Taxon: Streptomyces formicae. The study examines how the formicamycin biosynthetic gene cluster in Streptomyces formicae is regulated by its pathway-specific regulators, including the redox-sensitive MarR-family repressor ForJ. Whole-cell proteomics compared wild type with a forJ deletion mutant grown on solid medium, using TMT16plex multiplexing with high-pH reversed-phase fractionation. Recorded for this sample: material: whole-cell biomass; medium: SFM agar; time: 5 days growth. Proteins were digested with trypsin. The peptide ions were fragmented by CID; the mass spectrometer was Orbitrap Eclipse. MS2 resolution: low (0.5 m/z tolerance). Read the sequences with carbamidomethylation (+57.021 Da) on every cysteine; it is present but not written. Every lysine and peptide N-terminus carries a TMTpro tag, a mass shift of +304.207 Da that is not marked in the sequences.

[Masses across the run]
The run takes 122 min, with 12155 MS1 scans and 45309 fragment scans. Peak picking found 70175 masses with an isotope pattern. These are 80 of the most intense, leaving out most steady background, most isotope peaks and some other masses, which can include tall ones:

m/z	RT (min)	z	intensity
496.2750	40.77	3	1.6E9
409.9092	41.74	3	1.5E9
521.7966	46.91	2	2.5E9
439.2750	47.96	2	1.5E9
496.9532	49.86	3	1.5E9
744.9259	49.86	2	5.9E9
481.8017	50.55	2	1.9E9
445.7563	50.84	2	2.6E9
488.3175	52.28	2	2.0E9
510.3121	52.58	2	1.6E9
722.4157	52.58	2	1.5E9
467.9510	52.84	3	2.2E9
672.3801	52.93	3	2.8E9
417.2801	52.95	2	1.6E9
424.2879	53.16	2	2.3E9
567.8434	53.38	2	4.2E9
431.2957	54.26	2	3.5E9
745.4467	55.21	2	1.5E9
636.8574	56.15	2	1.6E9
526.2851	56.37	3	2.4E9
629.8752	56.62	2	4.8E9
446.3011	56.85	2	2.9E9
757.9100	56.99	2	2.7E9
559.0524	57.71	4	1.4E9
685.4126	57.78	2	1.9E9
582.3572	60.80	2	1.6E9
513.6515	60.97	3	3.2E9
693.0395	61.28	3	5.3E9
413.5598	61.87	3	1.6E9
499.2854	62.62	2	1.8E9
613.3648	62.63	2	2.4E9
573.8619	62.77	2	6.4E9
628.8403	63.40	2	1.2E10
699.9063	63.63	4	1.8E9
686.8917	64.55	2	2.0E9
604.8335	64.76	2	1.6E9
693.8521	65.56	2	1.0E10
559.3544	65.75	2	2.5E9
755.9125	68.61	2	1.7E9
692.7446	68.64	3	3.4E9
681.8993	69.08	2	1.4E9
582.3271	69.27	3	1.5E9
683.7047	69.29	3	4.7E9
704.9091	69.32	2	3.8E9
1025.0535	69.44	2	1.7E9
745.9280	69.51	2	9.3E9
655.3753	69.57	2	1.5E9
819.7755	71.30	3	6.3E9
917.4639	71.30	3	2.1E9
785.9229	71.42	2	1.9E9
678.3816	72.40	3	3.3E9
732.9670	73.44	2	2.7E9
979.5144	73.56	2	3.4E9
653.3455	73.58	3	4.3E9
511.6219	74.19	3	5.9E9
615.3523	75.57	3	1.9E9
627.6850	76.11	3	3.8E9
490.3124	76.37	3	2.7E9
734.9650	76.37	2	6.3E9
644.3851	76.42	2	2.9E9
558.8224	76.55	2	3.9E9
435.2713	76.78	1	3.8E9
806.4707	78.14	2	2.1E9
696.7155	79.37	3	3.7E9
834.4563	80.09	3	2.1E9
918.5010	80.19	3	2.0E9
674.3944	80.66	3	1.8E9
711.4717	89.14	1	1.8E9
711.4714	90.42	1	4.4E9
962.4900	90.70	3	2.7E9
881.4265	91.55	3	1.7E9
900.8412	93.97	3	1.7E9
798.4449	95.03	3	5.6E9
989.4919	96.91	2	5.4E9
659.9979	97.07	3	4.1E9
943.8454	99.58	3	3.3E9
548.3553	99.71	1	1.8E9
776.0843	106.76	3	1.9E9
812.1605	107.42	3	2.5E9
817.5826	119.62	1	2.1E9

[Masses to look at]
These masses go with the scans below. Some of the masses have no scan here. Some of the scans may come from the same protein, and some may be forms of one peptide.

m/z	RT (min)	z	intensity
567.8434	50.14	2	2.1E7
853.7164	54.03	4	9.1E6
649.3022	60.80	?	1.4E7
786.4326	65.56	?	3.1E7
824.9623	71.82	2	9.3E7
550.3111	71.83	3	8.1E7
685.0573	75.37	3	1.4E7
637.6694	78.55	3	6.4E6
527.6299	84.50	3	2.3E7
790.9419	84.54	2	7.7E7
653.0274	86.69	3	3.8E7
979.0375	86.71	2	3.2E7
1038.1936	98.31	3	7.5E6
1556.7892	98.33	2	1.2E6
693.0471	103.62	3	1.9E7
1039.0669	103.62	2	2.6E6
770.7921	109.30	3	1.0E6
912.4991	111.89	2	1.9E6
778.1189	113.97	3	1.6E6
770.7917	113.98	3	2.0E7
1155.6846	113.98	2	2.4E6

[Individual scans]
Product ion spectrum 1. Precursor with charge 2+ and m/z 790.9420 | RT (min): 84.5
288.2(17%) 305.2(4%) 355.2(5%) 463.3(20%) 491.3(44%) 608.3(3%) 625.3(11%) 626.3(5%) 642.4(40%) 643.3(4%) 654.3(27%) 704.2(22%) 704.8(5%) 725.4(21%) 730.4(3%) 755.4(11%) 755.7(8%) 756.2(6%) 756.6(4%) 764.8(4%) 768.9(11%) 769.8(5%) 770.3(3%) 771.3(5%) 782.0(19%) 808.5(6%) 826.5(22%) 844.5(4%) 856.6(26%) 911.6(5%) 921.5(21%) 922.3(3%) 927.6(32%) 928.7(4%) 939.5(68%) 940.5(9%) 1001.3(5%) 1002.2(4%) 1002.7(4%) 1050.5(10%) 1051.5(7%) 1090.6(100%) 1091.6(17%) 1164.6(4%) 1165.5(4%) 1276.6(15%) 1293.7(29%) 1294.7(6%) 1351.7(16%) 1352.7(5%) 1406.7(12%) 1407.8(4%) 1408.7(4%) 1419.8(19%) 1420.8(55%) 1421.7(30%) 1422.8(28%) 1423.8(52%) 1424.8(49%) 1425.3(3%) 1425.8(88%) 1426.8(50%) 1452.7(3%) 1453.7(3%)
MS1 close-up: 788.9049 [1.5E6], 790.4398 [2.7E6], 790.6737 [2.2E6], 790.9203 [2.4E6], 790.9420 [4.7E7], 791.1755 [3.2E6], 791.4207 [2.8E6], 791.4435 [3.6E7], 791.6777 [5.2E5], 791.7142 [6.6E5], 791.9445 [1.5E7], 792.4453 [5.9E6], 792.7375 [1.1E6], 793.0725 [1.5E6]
Proposed peptide: WYATLPQELR (firm)
Fragment matches: 288.2 y2, 463.3 a1, 491.3 b1, 625.3 y5-17, 642.4 y5, 643.3 y5 13C, 654.3 b2, 725.4 b3, 755.4 y6, 782.0 precursor-18^2, 808.5 b4-18, 826.5 b4, 856.6 y7, 911.6 a5, 921.5 b5-18, 922.3 b5-18 13C, 927.6 y8, 928.7 y8 13C, 939.5 b5, 940.5 b5 13C, 1090.6 y9, 1091.6 y9 13C, 1164.6 b7, 1276.6 b8-17, 1293.7 b8, 1294.7 b8 13C, 1406.7 b9, 1407.8 b9 13C

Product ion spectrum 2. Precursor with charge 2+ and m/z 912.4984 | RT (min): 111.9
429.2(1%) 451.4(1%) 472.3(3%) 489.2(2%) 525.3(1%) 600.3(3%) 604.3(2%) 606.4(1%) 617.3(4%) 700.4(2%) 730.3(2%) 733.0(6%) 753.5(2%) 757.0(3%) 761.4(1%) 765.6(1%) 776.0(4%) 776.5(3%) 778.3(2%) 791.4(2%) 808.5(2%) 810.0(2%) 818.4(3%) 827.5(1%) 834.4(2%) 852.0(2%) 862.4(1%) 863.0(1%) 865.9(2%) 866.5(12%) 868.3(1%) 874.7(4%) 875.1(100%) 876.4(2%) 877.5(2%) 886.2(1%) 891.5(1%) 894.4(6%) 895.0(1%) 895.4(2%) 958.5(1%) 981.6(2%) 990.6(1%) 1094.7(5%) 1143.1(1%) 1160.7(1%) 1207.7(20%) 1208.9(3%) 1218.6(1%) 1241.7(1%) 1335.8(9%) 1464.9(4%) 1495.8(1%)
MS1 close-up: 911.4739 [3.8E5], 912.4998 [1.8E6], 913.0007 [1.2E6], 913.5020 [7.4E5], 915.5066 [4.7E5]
Proposed peptide: GMLFLDLIQEGNLG (firm)
Fragment matches: 472.3 y5-17, 600.3 y6-17, 617.3 y6, 753.5 b4, 866.5 b5, 981.6 b6, 1094.7 b7, 1207.7 b8, 1208.9 b8 13C, 1335.8 b9, 1464.9 b10

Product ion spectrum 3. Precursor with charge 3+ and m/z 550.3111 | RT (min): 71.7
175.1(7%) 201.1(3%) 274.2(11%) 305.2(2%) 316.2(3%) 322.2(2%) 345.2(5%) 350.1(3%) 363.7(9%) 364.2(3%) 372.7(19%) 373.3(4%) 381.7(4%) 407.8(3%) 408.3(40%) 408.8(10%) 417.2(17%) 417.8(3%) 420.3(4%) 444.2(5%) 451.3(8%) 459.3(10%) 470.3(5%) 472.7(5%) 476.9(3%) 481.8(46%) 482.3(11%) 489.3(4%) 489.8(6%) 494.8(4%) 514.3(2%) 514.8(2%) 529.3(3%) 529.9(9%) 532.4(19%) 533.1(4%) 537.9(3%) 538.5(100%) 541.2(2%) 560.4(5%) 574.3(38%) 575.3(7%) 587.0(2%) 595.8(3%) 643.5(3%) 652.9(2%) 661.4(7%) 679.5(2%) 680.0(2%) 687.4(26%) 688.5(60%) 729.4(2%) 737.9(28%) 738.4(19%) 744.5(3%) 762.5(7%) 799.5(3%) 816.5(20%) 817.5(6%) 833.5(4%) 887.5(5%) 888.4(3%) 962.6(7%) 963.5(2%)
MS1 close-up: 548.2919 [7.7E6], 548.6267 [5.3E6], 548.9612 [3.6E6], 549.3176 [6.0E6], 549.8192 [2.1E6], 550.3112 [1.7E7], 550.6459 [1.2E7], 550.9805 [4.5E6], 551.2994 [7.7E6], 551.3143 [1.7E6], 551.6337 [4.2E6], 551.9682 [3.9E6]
Proposed peptide: LAATTAELDNAVR (firm)
Fragment matches: 175.1 y1, 274.2 y2, 345.2 y3, 408.3 b6-18^2, 408.8 y7^2, 417.2 b6^2, 444.2 y8^2, 459.3 y4, 481.8 b7^2, 489.3 b2, 494.8 y9^2, 532.4 a3, 538.5 b8^2, 560.4 b3, 574.3 y5, 575.3 y5 13C, 595.8 b9^2, 643.5 b4-18, 652.9 b10^2, 661.4 b4, 687.4 y6, 688.5 b11^2, 737.9 b12^2, 744.5 b5-18, 762.5 b5, 799.5 y7-17, 816.5 y7, 817.5 y7 13C, 833.5 b6, 887.5 y8, 888.4 y8 13C, 962.6 b7, 963.5 b7 13C

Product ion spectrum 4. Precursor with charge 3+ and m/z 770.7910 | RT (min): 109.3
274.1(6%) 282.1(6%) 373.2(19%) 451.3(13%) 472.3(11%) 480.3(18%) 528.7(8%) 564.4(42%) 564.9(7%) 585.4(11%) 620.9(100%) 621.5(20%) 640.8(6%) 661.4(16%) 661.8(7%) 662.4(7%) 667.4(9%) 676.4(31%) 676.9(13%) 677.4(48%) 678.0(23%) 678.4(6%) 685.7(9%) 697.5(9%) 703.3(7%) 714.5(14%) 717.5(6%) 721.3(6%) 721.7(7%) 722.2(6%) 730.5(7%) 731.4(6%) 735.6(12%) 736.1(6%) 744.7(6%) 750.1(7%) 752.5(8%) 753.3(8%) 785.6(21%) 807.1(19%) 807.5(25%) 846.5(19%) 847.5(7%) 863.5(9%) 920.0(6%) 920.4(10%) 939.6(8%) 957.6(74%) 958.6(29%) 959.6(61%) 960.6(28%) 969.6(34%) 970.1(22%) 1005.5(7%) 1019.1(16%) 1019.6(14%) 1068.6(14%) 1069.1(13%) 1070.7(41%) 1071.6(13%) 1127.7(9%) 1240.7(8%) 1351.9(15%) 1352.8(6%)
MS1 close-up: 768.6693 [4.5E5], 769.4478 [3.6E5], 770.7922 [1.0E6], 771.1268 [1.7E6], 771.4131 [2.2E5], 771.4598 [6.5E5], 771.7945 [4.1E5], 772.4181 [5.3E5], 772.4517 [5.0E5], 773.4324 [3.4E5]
Proposed peptide: LDLAELPALLDGAELVVVR (firm)
Fragment matches: 274.1 y2, 373.2 y3, 472.3 y4, 480.3 b6^2, 564.4 b8^2, 585.4 y5, 620.9 b9^2, 667.4 y13-18^2, 676.4 y13^2, 677.4 b10^2, 697.5 y6-17, 714.5 y6, 717.5 b4, 785.6 y7, 846.5 b5, 847.5 b5 13C, 863.5 b14^2, 920.4 b15^2, 939.6 y9-18, 957.6 y9, 958.6 y9 13C, 959.6 b6, 960.6 b6 13C, 969.6 b16^2, 1019.1 b17^2, 1068.6 b18^2, 1070.7 y10, 1071.6 y10 13C, 1127.7 b8, 1240.7 b9, 1351.9 y13, 1352.8 y13 13C

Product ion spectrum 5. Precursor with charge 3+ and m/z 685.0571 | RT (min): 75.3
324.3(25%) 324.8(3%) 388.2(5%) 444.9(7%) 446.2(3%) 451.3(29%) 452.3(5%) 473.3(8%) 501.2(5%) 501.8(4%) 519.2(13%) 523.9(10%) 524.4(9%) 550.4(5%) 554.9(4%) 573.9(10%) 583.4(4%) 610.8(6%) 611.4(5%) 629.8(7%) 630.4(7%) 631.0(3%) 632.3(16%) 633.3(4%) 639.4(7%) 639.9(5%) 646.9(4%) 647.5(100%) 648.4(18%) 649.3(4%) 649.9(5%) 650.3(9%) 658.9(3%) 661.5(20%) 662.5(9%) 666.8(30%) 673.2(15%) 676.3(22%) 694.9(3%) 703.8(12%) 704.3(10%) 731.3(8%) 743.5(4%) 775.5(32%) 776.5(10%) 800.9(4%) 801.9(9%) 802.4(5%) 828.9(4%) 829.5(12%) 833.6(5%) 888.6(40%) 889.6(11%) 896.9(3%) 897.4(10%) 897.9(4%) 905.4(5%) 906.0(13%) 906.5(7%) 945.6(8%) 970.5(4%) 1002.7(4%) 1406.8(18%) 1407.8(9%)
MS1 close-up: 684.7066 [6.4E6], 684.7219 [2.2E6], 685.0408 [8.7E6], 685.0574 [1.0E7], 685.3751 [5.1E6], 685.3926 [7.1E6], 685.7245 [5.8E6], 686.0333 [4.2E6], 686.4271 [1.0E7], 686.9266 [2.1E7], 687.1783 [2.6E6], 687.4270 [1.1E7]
Proposed peptide: MLLLLSTSDTDLLSAR (speculative)
Fragment matches: 446.2 y4, 583.4 y11^2, 775.5 y7, 776.5 y7 13C, 888.6 b5, 889.6 b5 13C

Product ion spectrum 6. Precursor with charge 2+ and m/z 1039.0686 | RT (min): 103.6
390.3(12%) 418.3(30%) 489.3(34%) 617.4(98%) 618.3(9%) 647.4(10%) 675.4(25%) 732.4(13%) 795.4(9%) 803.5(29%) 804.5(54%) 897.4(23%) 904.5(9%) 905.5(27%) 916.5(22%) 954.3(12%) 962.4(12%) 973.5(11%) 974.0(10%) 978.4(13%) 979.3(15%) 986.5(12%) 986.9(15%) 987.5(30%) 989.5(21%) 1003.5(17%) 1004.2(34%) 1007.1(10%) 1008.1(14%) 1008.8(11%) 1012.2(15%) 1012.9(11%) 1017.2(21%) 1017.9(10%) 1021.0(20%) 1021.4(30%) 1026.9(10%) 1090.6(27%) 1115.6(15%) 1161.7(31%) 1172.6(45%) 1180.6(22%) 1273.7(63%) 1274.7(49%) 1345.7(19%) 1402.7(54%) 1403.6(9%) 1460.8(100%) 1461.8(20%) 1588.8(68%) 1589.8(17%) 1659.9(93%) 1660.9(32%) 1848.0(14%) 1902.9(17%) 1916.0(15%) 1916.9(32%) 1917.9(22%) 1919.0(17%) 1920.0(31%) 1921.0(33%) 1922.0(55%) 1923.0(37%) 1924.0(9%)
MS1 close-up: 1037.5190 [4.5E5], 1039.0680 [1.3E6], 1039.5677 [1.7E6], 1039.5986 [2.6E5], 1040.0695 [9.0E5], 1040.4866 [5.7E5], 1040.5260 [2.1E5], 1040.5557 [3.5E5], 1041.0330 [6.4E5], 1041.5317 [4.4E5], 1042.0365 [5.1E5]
Proposed peptide: LAWETGQALADSLLER (firm)
Fragment matches: 390.3 a1, 418.3 b1, 489.3 b2, 617.4 y5, 618.3 y5 13C, 647.4 a3, 675.4 b3, 732.4 y6, 795.4 y14^2, 803.5 y7, 804.5 b4, 905.5 b5, 916.5 y8, 962.4 b6, 987.5 y9, 1090.6 b7, 1115.6 y10, 1161.7 b8, 1172.6 y11, 1273.7 y12, 1345.7 b10, 1402.7 y13, 1403.6 y13 13C, 1460.8 b11, 1461.8 b11 13C, 1588.8 y14, 1589.8 y14 13C, 1659.9 y15, 1902.9 b15

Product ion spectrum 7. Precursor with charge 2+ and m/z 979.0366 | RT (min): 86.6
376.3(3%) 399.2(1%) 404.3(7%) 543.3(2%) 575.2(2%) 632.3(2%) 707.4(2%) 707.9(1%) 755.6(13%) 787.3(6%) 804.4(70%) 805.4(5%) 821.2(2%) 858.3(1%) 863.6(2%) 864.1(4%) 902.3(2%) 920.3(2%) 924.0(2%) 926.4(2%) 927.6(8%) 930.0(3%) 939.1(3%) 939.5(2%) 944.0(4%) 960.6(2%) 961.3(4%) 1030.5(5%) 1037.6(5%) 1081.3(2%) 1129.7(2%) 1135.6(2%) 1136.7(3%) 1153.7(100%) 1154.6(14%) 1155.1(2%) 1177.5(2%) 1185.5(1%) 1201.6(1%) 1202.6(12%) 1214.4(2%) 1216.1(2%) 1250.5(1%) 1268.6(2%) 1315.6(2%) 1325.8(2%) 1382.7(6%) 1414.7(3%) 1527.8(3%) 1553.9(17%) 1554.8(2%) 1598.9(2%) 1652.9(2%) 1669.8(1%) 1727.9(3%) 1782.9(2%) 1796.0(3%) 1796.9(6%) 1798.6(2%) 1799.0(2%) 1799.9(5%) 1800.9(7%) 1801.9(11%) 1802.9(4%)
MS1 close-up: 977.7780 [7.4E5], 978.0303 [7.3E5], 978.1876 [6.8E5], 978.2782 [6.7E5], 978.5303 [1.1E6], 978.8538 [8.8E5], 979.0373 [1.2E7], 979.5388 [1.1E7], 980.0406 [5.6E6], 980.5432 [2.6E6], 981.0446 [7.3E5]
Proposed peptide: VGNGGDPEGDIVLAALR (firm)
Fragment matches: 376.3 a1, 404.3 b1, 543.3 y5, 575.2 b3, 632.3 b4, 755.6 y7, 787.3 b6-17, 804.4 b6, 805.4 b6 13C, 927.6 y9, 1030.5 b8, 1135.6 y11-18, 1136.7 y11-17, 1153.7 y11, 1154.6 y11 13C, 1202.6 b10, 1382.7 y14, 1414.7 b12, 1527.8 b13, 1553.9 y16, 1554.8 y16 13C, 1598.9 b14, 1652.9 b15-17, 1669.8 b15, 1782.9 b16

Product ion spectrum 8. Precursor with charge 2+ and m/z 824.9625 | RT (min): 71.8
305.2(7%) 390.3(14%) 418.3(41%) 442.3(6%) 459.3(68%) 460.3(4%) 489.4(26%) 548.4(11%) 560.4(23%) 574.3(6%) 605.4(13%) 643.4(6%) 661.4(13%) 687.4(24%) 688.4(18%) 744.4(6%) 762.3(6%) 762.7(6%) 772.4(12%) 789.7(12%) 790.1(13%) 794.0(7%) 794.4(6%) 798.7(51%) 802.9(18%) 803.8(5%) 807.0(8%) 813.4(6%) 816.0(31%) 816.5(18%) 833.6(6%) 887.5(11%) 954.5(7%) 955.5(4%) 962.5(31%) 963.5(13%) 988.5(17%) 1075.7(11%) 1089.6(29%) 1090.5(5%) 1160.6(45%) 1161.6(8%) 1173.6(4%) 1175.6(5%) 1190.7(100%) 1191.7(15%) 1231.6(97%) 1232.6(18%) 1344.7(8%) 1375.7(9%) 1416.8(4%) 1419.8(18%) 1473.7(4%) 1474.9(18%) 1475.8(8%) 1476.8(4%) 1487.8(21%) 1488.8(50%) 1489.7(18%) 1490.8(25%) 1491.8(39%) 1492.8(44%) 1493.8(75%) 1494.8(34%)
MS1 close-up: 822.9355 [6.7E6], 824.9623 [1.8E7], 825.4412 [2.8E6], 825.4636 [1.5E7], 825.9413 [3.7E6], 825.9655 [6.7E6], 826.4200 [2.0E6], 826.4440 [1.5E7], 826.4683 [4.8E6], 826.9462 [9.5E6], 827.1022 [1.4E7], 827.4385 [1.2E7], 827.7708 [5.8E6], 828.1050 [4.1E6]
Same neutral mass as scan 3, in a different charge state and at about the same time. Recurring here: scan 3's b4, b5, b6, b7, y4, y5, y6 and y8.
Proposed peptide: LAATTAELDNAVR (firm)
Fragment matches: 390.3 a1, 418.3 b1, 442.3 y4-17, 459.3 y4, 460.3 y4 13C, 489.4 b2, 560.4 b3, 574.3 y5, 643.4 b4-18, 661.4 b4, 687.4 y6, 744.4 b5-18, 762.7 b5, 816.0 precursor-18^2, 833.6 b6, 887.5 y8, 962.5 b7, 963.5 b7 13C, 988.5 y9, 1075.7 b8, 1089.6 y10, 1090.5 y10 13C, 1160.6 y11, 1161.6 y11 13C, 1190.7 b9, 1191.7 b9 13C, 1231.6 y12, 1232.6 y12 13C, 1375.7 b11, 1474.9 b12, 1475.8 b12 13C

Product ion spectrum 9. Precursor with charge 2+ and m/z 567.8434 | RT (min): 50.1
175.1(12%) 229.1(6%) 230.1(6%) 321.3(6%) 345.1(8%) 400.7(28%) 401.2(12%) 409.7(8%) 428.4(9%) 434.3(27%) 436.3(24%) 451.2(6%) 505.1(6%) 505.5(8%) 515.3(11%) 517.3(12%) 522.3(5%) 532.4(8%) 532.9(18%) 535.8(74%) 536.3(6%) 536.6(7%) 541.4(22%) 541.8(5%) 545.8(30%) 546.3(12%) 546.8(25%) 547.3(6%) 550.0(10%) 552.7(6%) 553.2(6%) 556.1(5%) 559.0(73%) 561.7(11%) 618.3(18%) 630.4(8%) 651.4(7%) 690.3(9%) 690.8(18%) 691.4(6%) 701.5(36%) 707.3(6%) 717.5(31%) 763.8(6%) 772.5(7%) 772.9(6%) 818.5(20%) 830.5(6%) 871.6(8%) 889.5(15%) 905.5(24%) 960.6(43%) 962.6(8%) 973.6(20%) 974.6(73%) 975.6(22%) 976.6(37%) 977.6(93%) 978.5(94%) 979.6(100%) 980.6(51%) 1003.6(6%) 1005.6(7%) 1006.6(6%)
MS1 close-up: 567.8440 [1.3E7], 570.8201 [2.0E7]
Proposed peptide: EAIVTAAR (firm)
Fragment matches: 175.1 y1, 229.1 y2-17, 401.2 y4-17, 434.3 b1, 517.3 y5, 559.0 precursor-18^2, 618.3 b3, 630.4 y6, 701.5 y7, 717.5 b4, 818.5 b5, 871.6 b6-18, 889.5 b6, 960.6 b7

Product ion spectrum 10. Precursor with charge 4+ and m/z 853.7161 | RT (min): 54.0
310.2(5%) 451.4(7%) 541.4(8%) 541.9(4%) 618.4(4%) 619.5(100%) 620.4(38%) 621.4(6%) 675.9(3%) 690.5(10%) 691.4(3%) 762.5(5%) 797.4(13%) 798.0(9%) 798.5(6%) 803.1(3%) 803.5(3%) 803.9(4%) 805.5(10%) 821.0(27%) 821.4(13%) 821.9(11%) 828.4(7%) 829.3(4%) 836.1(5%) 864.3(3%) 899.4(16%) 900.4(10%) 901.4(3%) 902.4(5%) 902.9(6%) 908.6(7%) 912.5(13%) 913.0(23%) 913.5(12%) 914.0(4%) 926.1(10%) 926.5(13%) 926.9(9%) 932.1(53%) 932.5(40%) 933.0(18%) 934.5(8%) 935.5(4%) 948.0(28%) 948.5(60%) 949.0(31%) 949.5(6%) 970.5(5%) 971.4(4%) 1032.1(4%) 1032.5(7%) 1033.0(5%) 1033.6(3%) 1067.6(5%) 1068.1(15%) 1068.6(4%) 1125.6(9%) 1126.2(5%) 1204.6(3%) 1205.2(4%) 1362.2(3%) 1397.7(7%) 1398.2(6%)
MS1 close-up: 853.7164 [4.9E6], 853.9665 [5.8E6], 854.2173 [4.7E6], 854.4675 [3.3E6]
Proposed peptide: TATAKPTATAATEAPAADGTAEDAPAK (firm)
Fragment matches: 451.4 y1, 541.4 b5^2, 619.5 y3, 620.4 y3 13C, 690.5 y4, 691.4 y4 13C, 797.4 b11^2, 805.5 y5, 913.0 b13^2, 934.5 y6, 935.5 y6 13C, 948.5 b14^2

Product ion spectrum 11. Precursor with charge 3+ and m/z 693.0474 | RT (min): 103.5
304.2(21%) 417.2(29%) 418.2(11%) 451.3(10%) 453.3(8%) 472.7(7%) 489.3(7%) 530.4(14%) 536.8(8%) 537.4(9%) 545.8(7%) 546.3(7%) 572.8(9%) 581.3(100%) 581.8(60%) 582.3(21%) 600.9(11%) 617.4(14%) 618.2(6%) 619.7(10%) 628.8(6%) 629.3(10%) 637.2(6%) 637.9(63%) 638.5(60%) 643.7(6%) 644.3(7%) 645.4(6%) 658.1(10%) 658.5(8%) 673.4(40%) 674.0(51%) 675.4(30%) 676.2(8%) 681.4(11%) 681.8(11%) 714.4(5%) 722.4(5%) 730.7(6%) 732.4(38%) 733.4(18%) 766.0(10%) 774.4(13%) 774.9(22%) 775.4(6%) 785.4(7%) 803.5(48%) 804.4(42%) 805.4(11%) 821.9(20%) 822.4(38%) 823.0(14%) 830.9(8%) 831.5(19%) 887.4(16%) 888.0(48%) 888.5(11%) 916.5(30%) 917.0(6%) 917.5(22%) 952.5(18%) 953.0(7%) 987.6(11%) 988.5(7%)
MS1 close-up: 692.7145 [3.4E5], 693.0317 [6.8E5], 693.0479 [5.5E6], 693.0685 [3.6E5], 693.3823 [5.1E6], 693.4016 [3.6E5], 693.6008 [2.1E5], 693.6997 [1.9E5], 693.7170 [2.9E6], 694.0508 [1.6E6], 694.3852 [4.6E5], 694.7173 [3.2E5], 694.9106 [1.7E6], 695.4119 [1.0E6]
Same neutral mass as scan 6, in a different charge state and at about the same time. The peaks in common include scan 6's b2, b3, y5, y6, y7, y8 and y9.
Proposed peptide: LAWETGQALADSLLER (firm)
Fragment matches: 304.2 y2, 417.2 y3, 418.2 y3 13C, 489.3 b2, 530.4 y4, 581.3 b8^2, 617.4 y5, 673.4 b10^2, 675.4 b3, 676.2 b3 13C, 714.4 y6-18, 732.4 y6, 733.4 y6 13C, 774.9 b12^2, 803.5 y7, 916.5 y8, 952.5 b15^2, 987.6 y9, 988.5 y9 13C

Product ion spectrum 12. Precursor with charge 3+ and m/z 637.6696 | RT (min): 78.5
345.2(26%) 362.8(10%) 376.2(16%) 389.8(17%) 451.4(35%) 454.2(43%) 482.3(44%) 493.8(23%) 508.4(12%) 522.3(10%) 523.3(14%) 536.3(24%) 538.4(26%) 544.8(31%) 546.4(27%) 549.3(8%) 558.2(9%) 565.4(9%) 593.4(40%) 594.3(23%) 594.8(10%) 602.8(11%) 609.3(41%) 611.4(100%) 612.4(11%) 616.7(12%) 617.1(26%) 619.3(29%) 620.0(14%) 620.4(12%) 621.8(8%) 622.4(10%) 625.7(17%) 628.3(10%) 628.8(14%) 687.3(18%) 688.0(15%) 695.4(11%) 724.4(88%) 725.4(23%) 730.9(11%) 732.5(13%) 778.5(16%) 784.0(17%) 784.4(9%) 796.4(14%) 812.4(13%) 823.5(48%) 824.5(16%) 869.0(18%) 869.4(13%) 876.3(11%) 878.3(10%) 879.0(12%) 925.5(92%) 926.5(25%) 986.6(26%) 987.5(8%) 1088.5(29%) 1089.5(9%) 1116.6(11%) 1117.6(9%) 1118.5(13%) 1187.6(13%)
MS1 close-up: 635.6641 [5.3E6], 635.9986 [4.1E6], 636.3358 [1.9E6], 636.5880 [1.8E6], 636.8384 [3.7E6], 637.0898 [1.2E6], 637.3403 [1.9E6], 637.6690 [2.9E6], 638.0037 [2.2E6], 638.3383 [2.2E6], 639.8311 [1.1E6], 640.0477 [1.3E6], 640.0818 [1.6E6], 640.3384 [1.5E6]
Proposed peptide: AFDGTEYVLEHGIR (firm)
Fragment matches: 345.2 y3, 362.8 y6^2, 376.2 b1, 482.3 y4, 493.8 y8^2, 523.3 b2, 544.8 b7^2, 593.4 y5-18, 609.3 y10^2, 611.4 y5, 612.4 y5 13C, 695.4 b4, 724.4 y6, 725.4 y6 13C, 778.5 b5-18, 784.0 b11^2, 796.4 b5, 812.4 b12^2, 823.5 y7, 824.5 y7 13C, 869.0 b13^2, 925.5 b6, 926.5 b6 13C, 986.6 y8, 987.5 y8 13C, 1088.5 b7, 1089.5 b7 13C, 1187.6 b8

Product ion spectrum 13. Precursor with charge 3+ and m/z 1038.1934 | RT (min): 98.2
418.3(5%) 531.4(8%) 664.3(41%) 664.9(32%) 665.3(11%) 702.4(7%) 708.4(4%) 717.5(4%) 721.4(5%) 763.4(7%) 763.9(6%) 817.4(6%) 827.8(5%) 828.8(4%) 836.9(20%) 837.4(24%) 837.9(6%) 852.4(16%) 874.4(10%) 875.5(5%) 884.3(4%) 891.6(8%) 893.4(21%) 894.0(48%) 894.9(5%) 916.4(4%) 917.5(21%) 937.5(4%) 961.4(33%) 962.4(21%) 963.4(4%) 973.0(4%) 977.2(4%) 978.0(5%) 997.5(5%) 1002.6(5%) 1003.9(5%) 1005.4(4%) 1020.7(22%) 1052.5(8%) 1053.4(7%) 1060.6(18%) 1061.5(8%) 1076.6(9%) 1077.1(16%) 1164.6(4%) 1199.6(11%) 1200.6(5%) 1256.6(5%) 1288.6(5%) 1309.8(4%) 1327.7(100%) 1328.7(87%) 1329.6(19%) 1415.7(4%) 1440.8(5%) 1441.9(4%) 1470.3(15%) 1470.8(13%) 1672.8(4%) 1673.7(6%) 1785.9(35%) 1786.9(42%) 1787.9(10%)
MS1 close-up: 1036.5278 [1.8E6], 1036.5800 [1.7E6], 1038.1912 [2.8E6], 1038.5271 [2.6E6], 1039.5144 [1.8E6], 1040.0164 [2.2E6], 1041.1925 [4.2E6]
Proposed peptide: LIGEGYDFGASEEIPGLVSGDGDELIR (firm)
Fragment matches: 418.3 b1, 531.4 b2, 664.3 y13^2, 702.4 y6, 717.5 b4, 721.4 y14^2, 817.4 y7, 827.8 b13-18^2, 836.9 b13^2, 874.4 y8, 875.5 y8 13C, 893.4 y17^2 or b14^2, 937.5 b6, 961.4 y9, 962.4 y9 13C, 1052.5 b7, 1053.4 b7 13C, 1060.6 y10, 1061.5 y10 13C, 1076.6 b18^2, 1199.6 b8, 1200.6 b8 13C, 1256.6 b9, 1327.7 y13 or b10, 1440.8 y14, 1441.9 y14 13C, 1672.8 b13, 1785.9 y17 or b14

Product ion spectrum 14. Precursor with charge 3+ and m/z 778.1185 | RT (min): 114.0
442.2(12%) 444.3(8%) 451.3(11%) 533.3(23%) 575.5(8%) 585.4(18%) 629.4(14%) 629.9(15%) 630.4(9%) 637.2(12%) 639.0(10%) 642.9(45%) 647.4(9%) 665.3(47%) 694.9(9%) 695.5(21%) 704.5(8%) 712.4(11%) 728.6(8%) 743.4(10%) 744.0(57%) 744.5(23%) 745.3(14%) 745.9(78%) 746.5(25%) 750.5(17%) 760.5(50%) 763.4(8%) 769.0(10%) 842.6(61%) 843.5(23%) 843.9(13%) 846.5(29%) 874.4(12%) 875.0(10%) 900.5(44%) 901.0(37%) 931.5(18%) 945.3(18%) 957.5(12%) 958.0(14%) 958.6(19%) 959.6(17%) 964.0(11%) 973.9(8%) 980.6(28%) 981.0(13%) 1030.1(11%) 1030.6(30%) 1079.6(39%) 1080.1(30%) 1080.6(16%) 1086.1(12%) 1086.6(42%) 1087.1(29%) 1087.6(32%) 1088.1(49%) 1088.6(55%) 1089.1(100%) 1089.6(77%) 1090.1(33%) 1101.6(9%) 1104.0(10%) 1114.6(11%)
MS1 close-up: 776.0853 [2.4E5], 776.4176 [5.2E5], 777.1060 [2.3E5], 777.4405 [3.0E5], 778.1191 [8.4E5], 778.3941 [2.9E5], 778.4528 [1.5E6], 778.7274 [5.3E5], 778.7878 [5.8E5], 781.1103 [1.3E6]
Proposed peptide: LDLAELPALLDGAELVVVR with a sodium ion in place of a proton (+21.982 Da) (unlocalised) (tentative)
Fragment matches: 533.3 b2, 585.4 y5, 639.0 y12^2, 744.0 y14^2, 745.9 b11^2, 842.6 y8, 843.5 y8 13C, 843.9 y16^2, 846.5 b5, 900.5 y17^2, 958.0 y18^2, 980.6 b16^2, 1030.1 b17^2, 1079.6 b18^2

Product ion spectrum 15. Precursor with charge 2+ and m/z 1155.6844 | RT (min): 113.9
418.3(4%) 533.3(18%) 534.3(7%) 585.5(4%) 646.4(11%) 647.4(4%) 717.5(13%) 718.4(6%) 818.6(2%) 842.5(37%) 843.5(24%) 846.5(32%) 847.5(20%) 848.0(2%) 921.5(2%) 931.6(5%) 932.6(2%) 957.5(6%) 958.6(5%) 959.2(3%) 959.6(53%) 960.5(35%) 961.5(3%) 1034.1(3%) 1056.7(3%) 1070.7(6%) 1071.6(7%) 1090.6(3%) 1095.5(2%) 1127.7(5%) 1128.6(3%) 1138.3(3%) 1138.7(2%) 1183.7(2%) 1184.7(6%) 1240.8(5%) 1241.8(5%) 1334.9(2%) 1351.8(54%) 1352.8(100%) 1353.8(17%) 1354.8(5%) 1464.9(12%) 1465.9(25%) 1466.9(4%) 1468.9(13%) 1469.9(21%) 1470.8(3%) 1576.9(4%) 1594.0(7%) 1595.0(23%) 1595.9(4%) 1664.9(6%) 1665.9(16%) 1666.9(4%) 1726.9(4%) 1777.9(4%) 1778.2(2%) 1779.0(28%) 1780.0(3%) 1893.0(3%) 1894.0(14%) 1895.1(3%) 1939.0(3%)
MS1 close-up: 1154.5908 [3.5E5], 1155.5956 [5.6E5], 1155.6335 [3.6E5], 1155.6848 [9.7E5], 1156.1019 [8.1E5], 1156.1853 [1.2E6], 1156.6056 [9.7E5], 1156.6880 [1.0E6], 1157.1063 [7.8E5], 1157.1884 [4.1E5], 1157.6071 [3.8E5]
Same neutral mass as scan 4, at another charge, but 5 min later. The peaks in common include that scan's b5, b6, b8, b9, y5, y9, y10 and y13.
Proposed peptide: LDLAELPALLDGAELVVVR (firm)
Fragment matches: 418.3 b1, 533.3 b2, 534.3 b2 13C, 585.5 y5, 646.4 b3, 647.4 b3 13C, 717.5 b4, 718.4 b4 13C, 818.6 a5, 842.5 y8, 843.5 y8 13C, 846.5 b5, 847.5 b5 13C, 931.6 a6, 957.5 y9, 959.6 b6, 960.5 b6 13C, 1056.7 b7, 1070.7 y10, 1127.7 b8, 1128.6 b8 13C, 1183.7 y11, 1240.8 b9, 1241.8 b9 13C, 1334.9 y13-17, 1351.8 y13, 1464.9 y14, 1468.9 b11, 1576.9 y15-17, 1594.0 y15, 1664.9 y16, 1893.0 y18

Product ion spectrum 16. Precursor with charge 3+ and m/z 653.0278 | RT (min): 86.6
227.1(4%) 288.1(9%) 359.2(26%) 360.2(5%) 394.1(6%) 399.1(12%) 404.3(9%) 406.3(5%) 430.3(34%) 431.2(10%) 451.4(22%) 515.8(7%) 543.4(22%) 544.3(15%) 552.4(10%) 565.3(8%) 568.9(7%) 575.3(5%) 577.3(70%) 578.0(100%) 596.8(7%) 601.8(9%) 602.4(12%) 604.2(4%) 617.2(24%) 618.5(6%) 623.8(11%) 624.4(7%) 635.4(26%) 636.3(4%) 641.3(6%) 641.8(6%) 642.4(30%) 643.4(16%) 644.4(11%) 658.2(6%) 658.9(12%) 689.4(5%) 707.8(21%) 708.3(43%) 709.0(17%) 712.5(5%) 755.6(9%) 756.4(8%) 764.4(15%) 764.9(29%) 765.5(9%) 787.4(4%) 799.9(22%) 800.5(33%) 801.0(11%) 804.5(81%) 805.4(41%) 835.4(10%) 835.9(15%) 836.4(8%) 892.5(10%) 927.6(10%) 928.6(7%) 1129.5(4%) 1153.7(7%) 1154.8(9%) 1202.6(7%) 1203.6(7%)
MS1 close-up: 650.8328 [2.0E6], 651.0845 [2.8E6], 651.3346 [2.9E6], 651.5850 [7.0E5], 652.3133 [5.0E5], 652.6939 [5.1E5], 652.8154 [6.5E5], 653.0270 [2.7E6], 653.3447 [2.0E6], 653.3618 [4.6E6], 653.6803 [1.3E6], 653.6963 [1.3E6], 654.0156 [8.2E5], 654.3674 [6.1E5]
The same neutral mass as scan 7, at another charge and at about the same time. Shared peaks include that scan's b1, b3, b6, b10, y5, y7, y9 and y11.
Proposed peptide: VGNGGDPEGDIVLAALR (firm)
Fragment matches: 288.1 y2, 359.2 y3, 360.2 y3 13C, 404.3 b1, 430.3 y4, 431.2 y4 13C, 451.4 b7^2, 515.8 b8^2, 543.4 y5, 575.3 b3, 577.3 y11^2, 601.8 b10^2, 624.4 y6-18, 642.4 y6, 643.4 y6 13C, 689.4 b5, 708.3 b12^2, 755.6 y7, 764.4 b13^2, 787.4 b6-17, 799.9 b14^2, 804.5 b6, 805.4 b6 13C, 835.9 b15^2, 892.5 b16^2, 927.6 y9, 928.6 y9 13C, 1153.7 y11, 1202.6 b10

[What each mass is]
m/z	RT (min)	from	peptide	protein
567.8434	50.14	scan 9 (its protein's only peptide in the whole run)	EAIVTAAR	Transcriptional regulator, TetR family (A0A291QKL8) (rests on one peptide)
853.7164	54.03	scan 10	TATAKPTATAATEAPAADGTAEDAPAK	sigA
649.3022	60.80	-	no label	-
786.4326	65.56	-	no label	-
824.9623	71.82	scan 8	LAATTAELDNAVR	CobN component of cobalt chelatase involved in B12 biosynthesis (A0A291QHA5)
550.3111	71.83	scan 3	LAATTAELDNAVR	CobN component of cobalt chelatase involved in B12 biosynthesis (A0A291QHA5)
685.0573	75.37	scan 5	MLLLLSTSDTDLLSAR (only a guess)	CobN component of cobalt chelatase involved in B12 biosynthesis (A0A291QHA5), if the peptide is right
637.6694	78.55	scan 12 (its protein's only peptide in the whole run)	AFDGTEYVLEHGIR	Succinyl-CoA:3-ketoacid-coenzyme A transferase subunit A (A0A291QKG5) (rests on one peptide)
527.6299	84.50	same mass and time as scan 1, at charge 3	WYATLPQELR	CobN component of cobalt chelatase involved in B12 biosynthesis (A0A291QHA5)
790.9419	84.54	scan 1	WYATLPQELR	CobN component of cobalt chelatase involved in B12 biosynthesis (A0A291QHA5)
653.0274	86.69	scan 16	VGNGGDPEGDIVLAALR	CobN component of cobalt chelatase involved in B12 biosynthesis (A0A291QHA5)
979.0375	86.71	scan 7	VGNGGDPEGDIVLAALR	CobN component of cobalt chelatase involved in B12 biosynthesis (A0A291QHA5)
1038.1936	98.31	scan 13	LIGEGYDFGASEEIPGLVSGDGDELIR	CobN component of cobalt chelatase involved in B12 biosynthesis (A0A291QHA5)
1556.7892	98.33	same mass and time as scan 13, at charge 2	LIGEGYDFGASEEIPGLVSGDGDELIR	CobN component of cobalt chelatase involved in B12 biosynthesis (A0A291QHA5)
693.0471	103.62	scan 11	LAWETGQALADSLLER	CobN component of cobalt chelatase involved in B12 biosynthesis (A0A291QHA5)
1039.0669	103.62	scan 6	LAWETGQALADSLLER	CobN component of cobalt chelatase involved in B12 biosynthesis (A0A291QHA5)
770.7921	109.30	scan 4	LDLAELPALLDGAELVVVR	CobN component of cobalt chelatase involved in B12 biosynthesis (A0A291QHA5)
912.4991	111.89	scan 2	GMLFLDLIQEGNLG	sigA
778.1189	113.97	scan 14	LDLAELPALLDGAELVVVR, carrying a sodium ion in place of a proton (+21.982 Da) at an undetermined site (only a guess)	CobN component of cobalt chelatase involved in B12 biosynthesis (A0A291QHA5), if the peptide is right
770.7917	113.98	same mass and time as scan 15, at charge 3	LDLAELPALLDGAELVVVR	CobN component of cobalt chelatase involved in B12 biosynthesis (A0A291QHA5)
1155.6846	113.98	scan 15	LDLAELPALLDGAELVVVR	CobN component of cobalt chelatase involved in B12 biosynthesis (A0A291QHA5)

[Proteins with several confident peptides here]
- Scans 1, 3, 4, 6, 7, 8, 11, 13, 15 and 16: 6 peptides of CobN component of cobalt chelatase involved in B12 biosynthesis (KY5_6081c, A0A291QHA5). These scans cover residues 97-115, 429-455, 488-497, 518-534, 835-847 and 888-903 of its 1266 residues. Scans 5 and 14 may belong here too.
- Scans 2 and 10: 2 peptides of RNA polymerase sigma factor SigA (sigA, A0A291QGY4). These scans cover residues 101-127 and 298-311 of its 512 residues.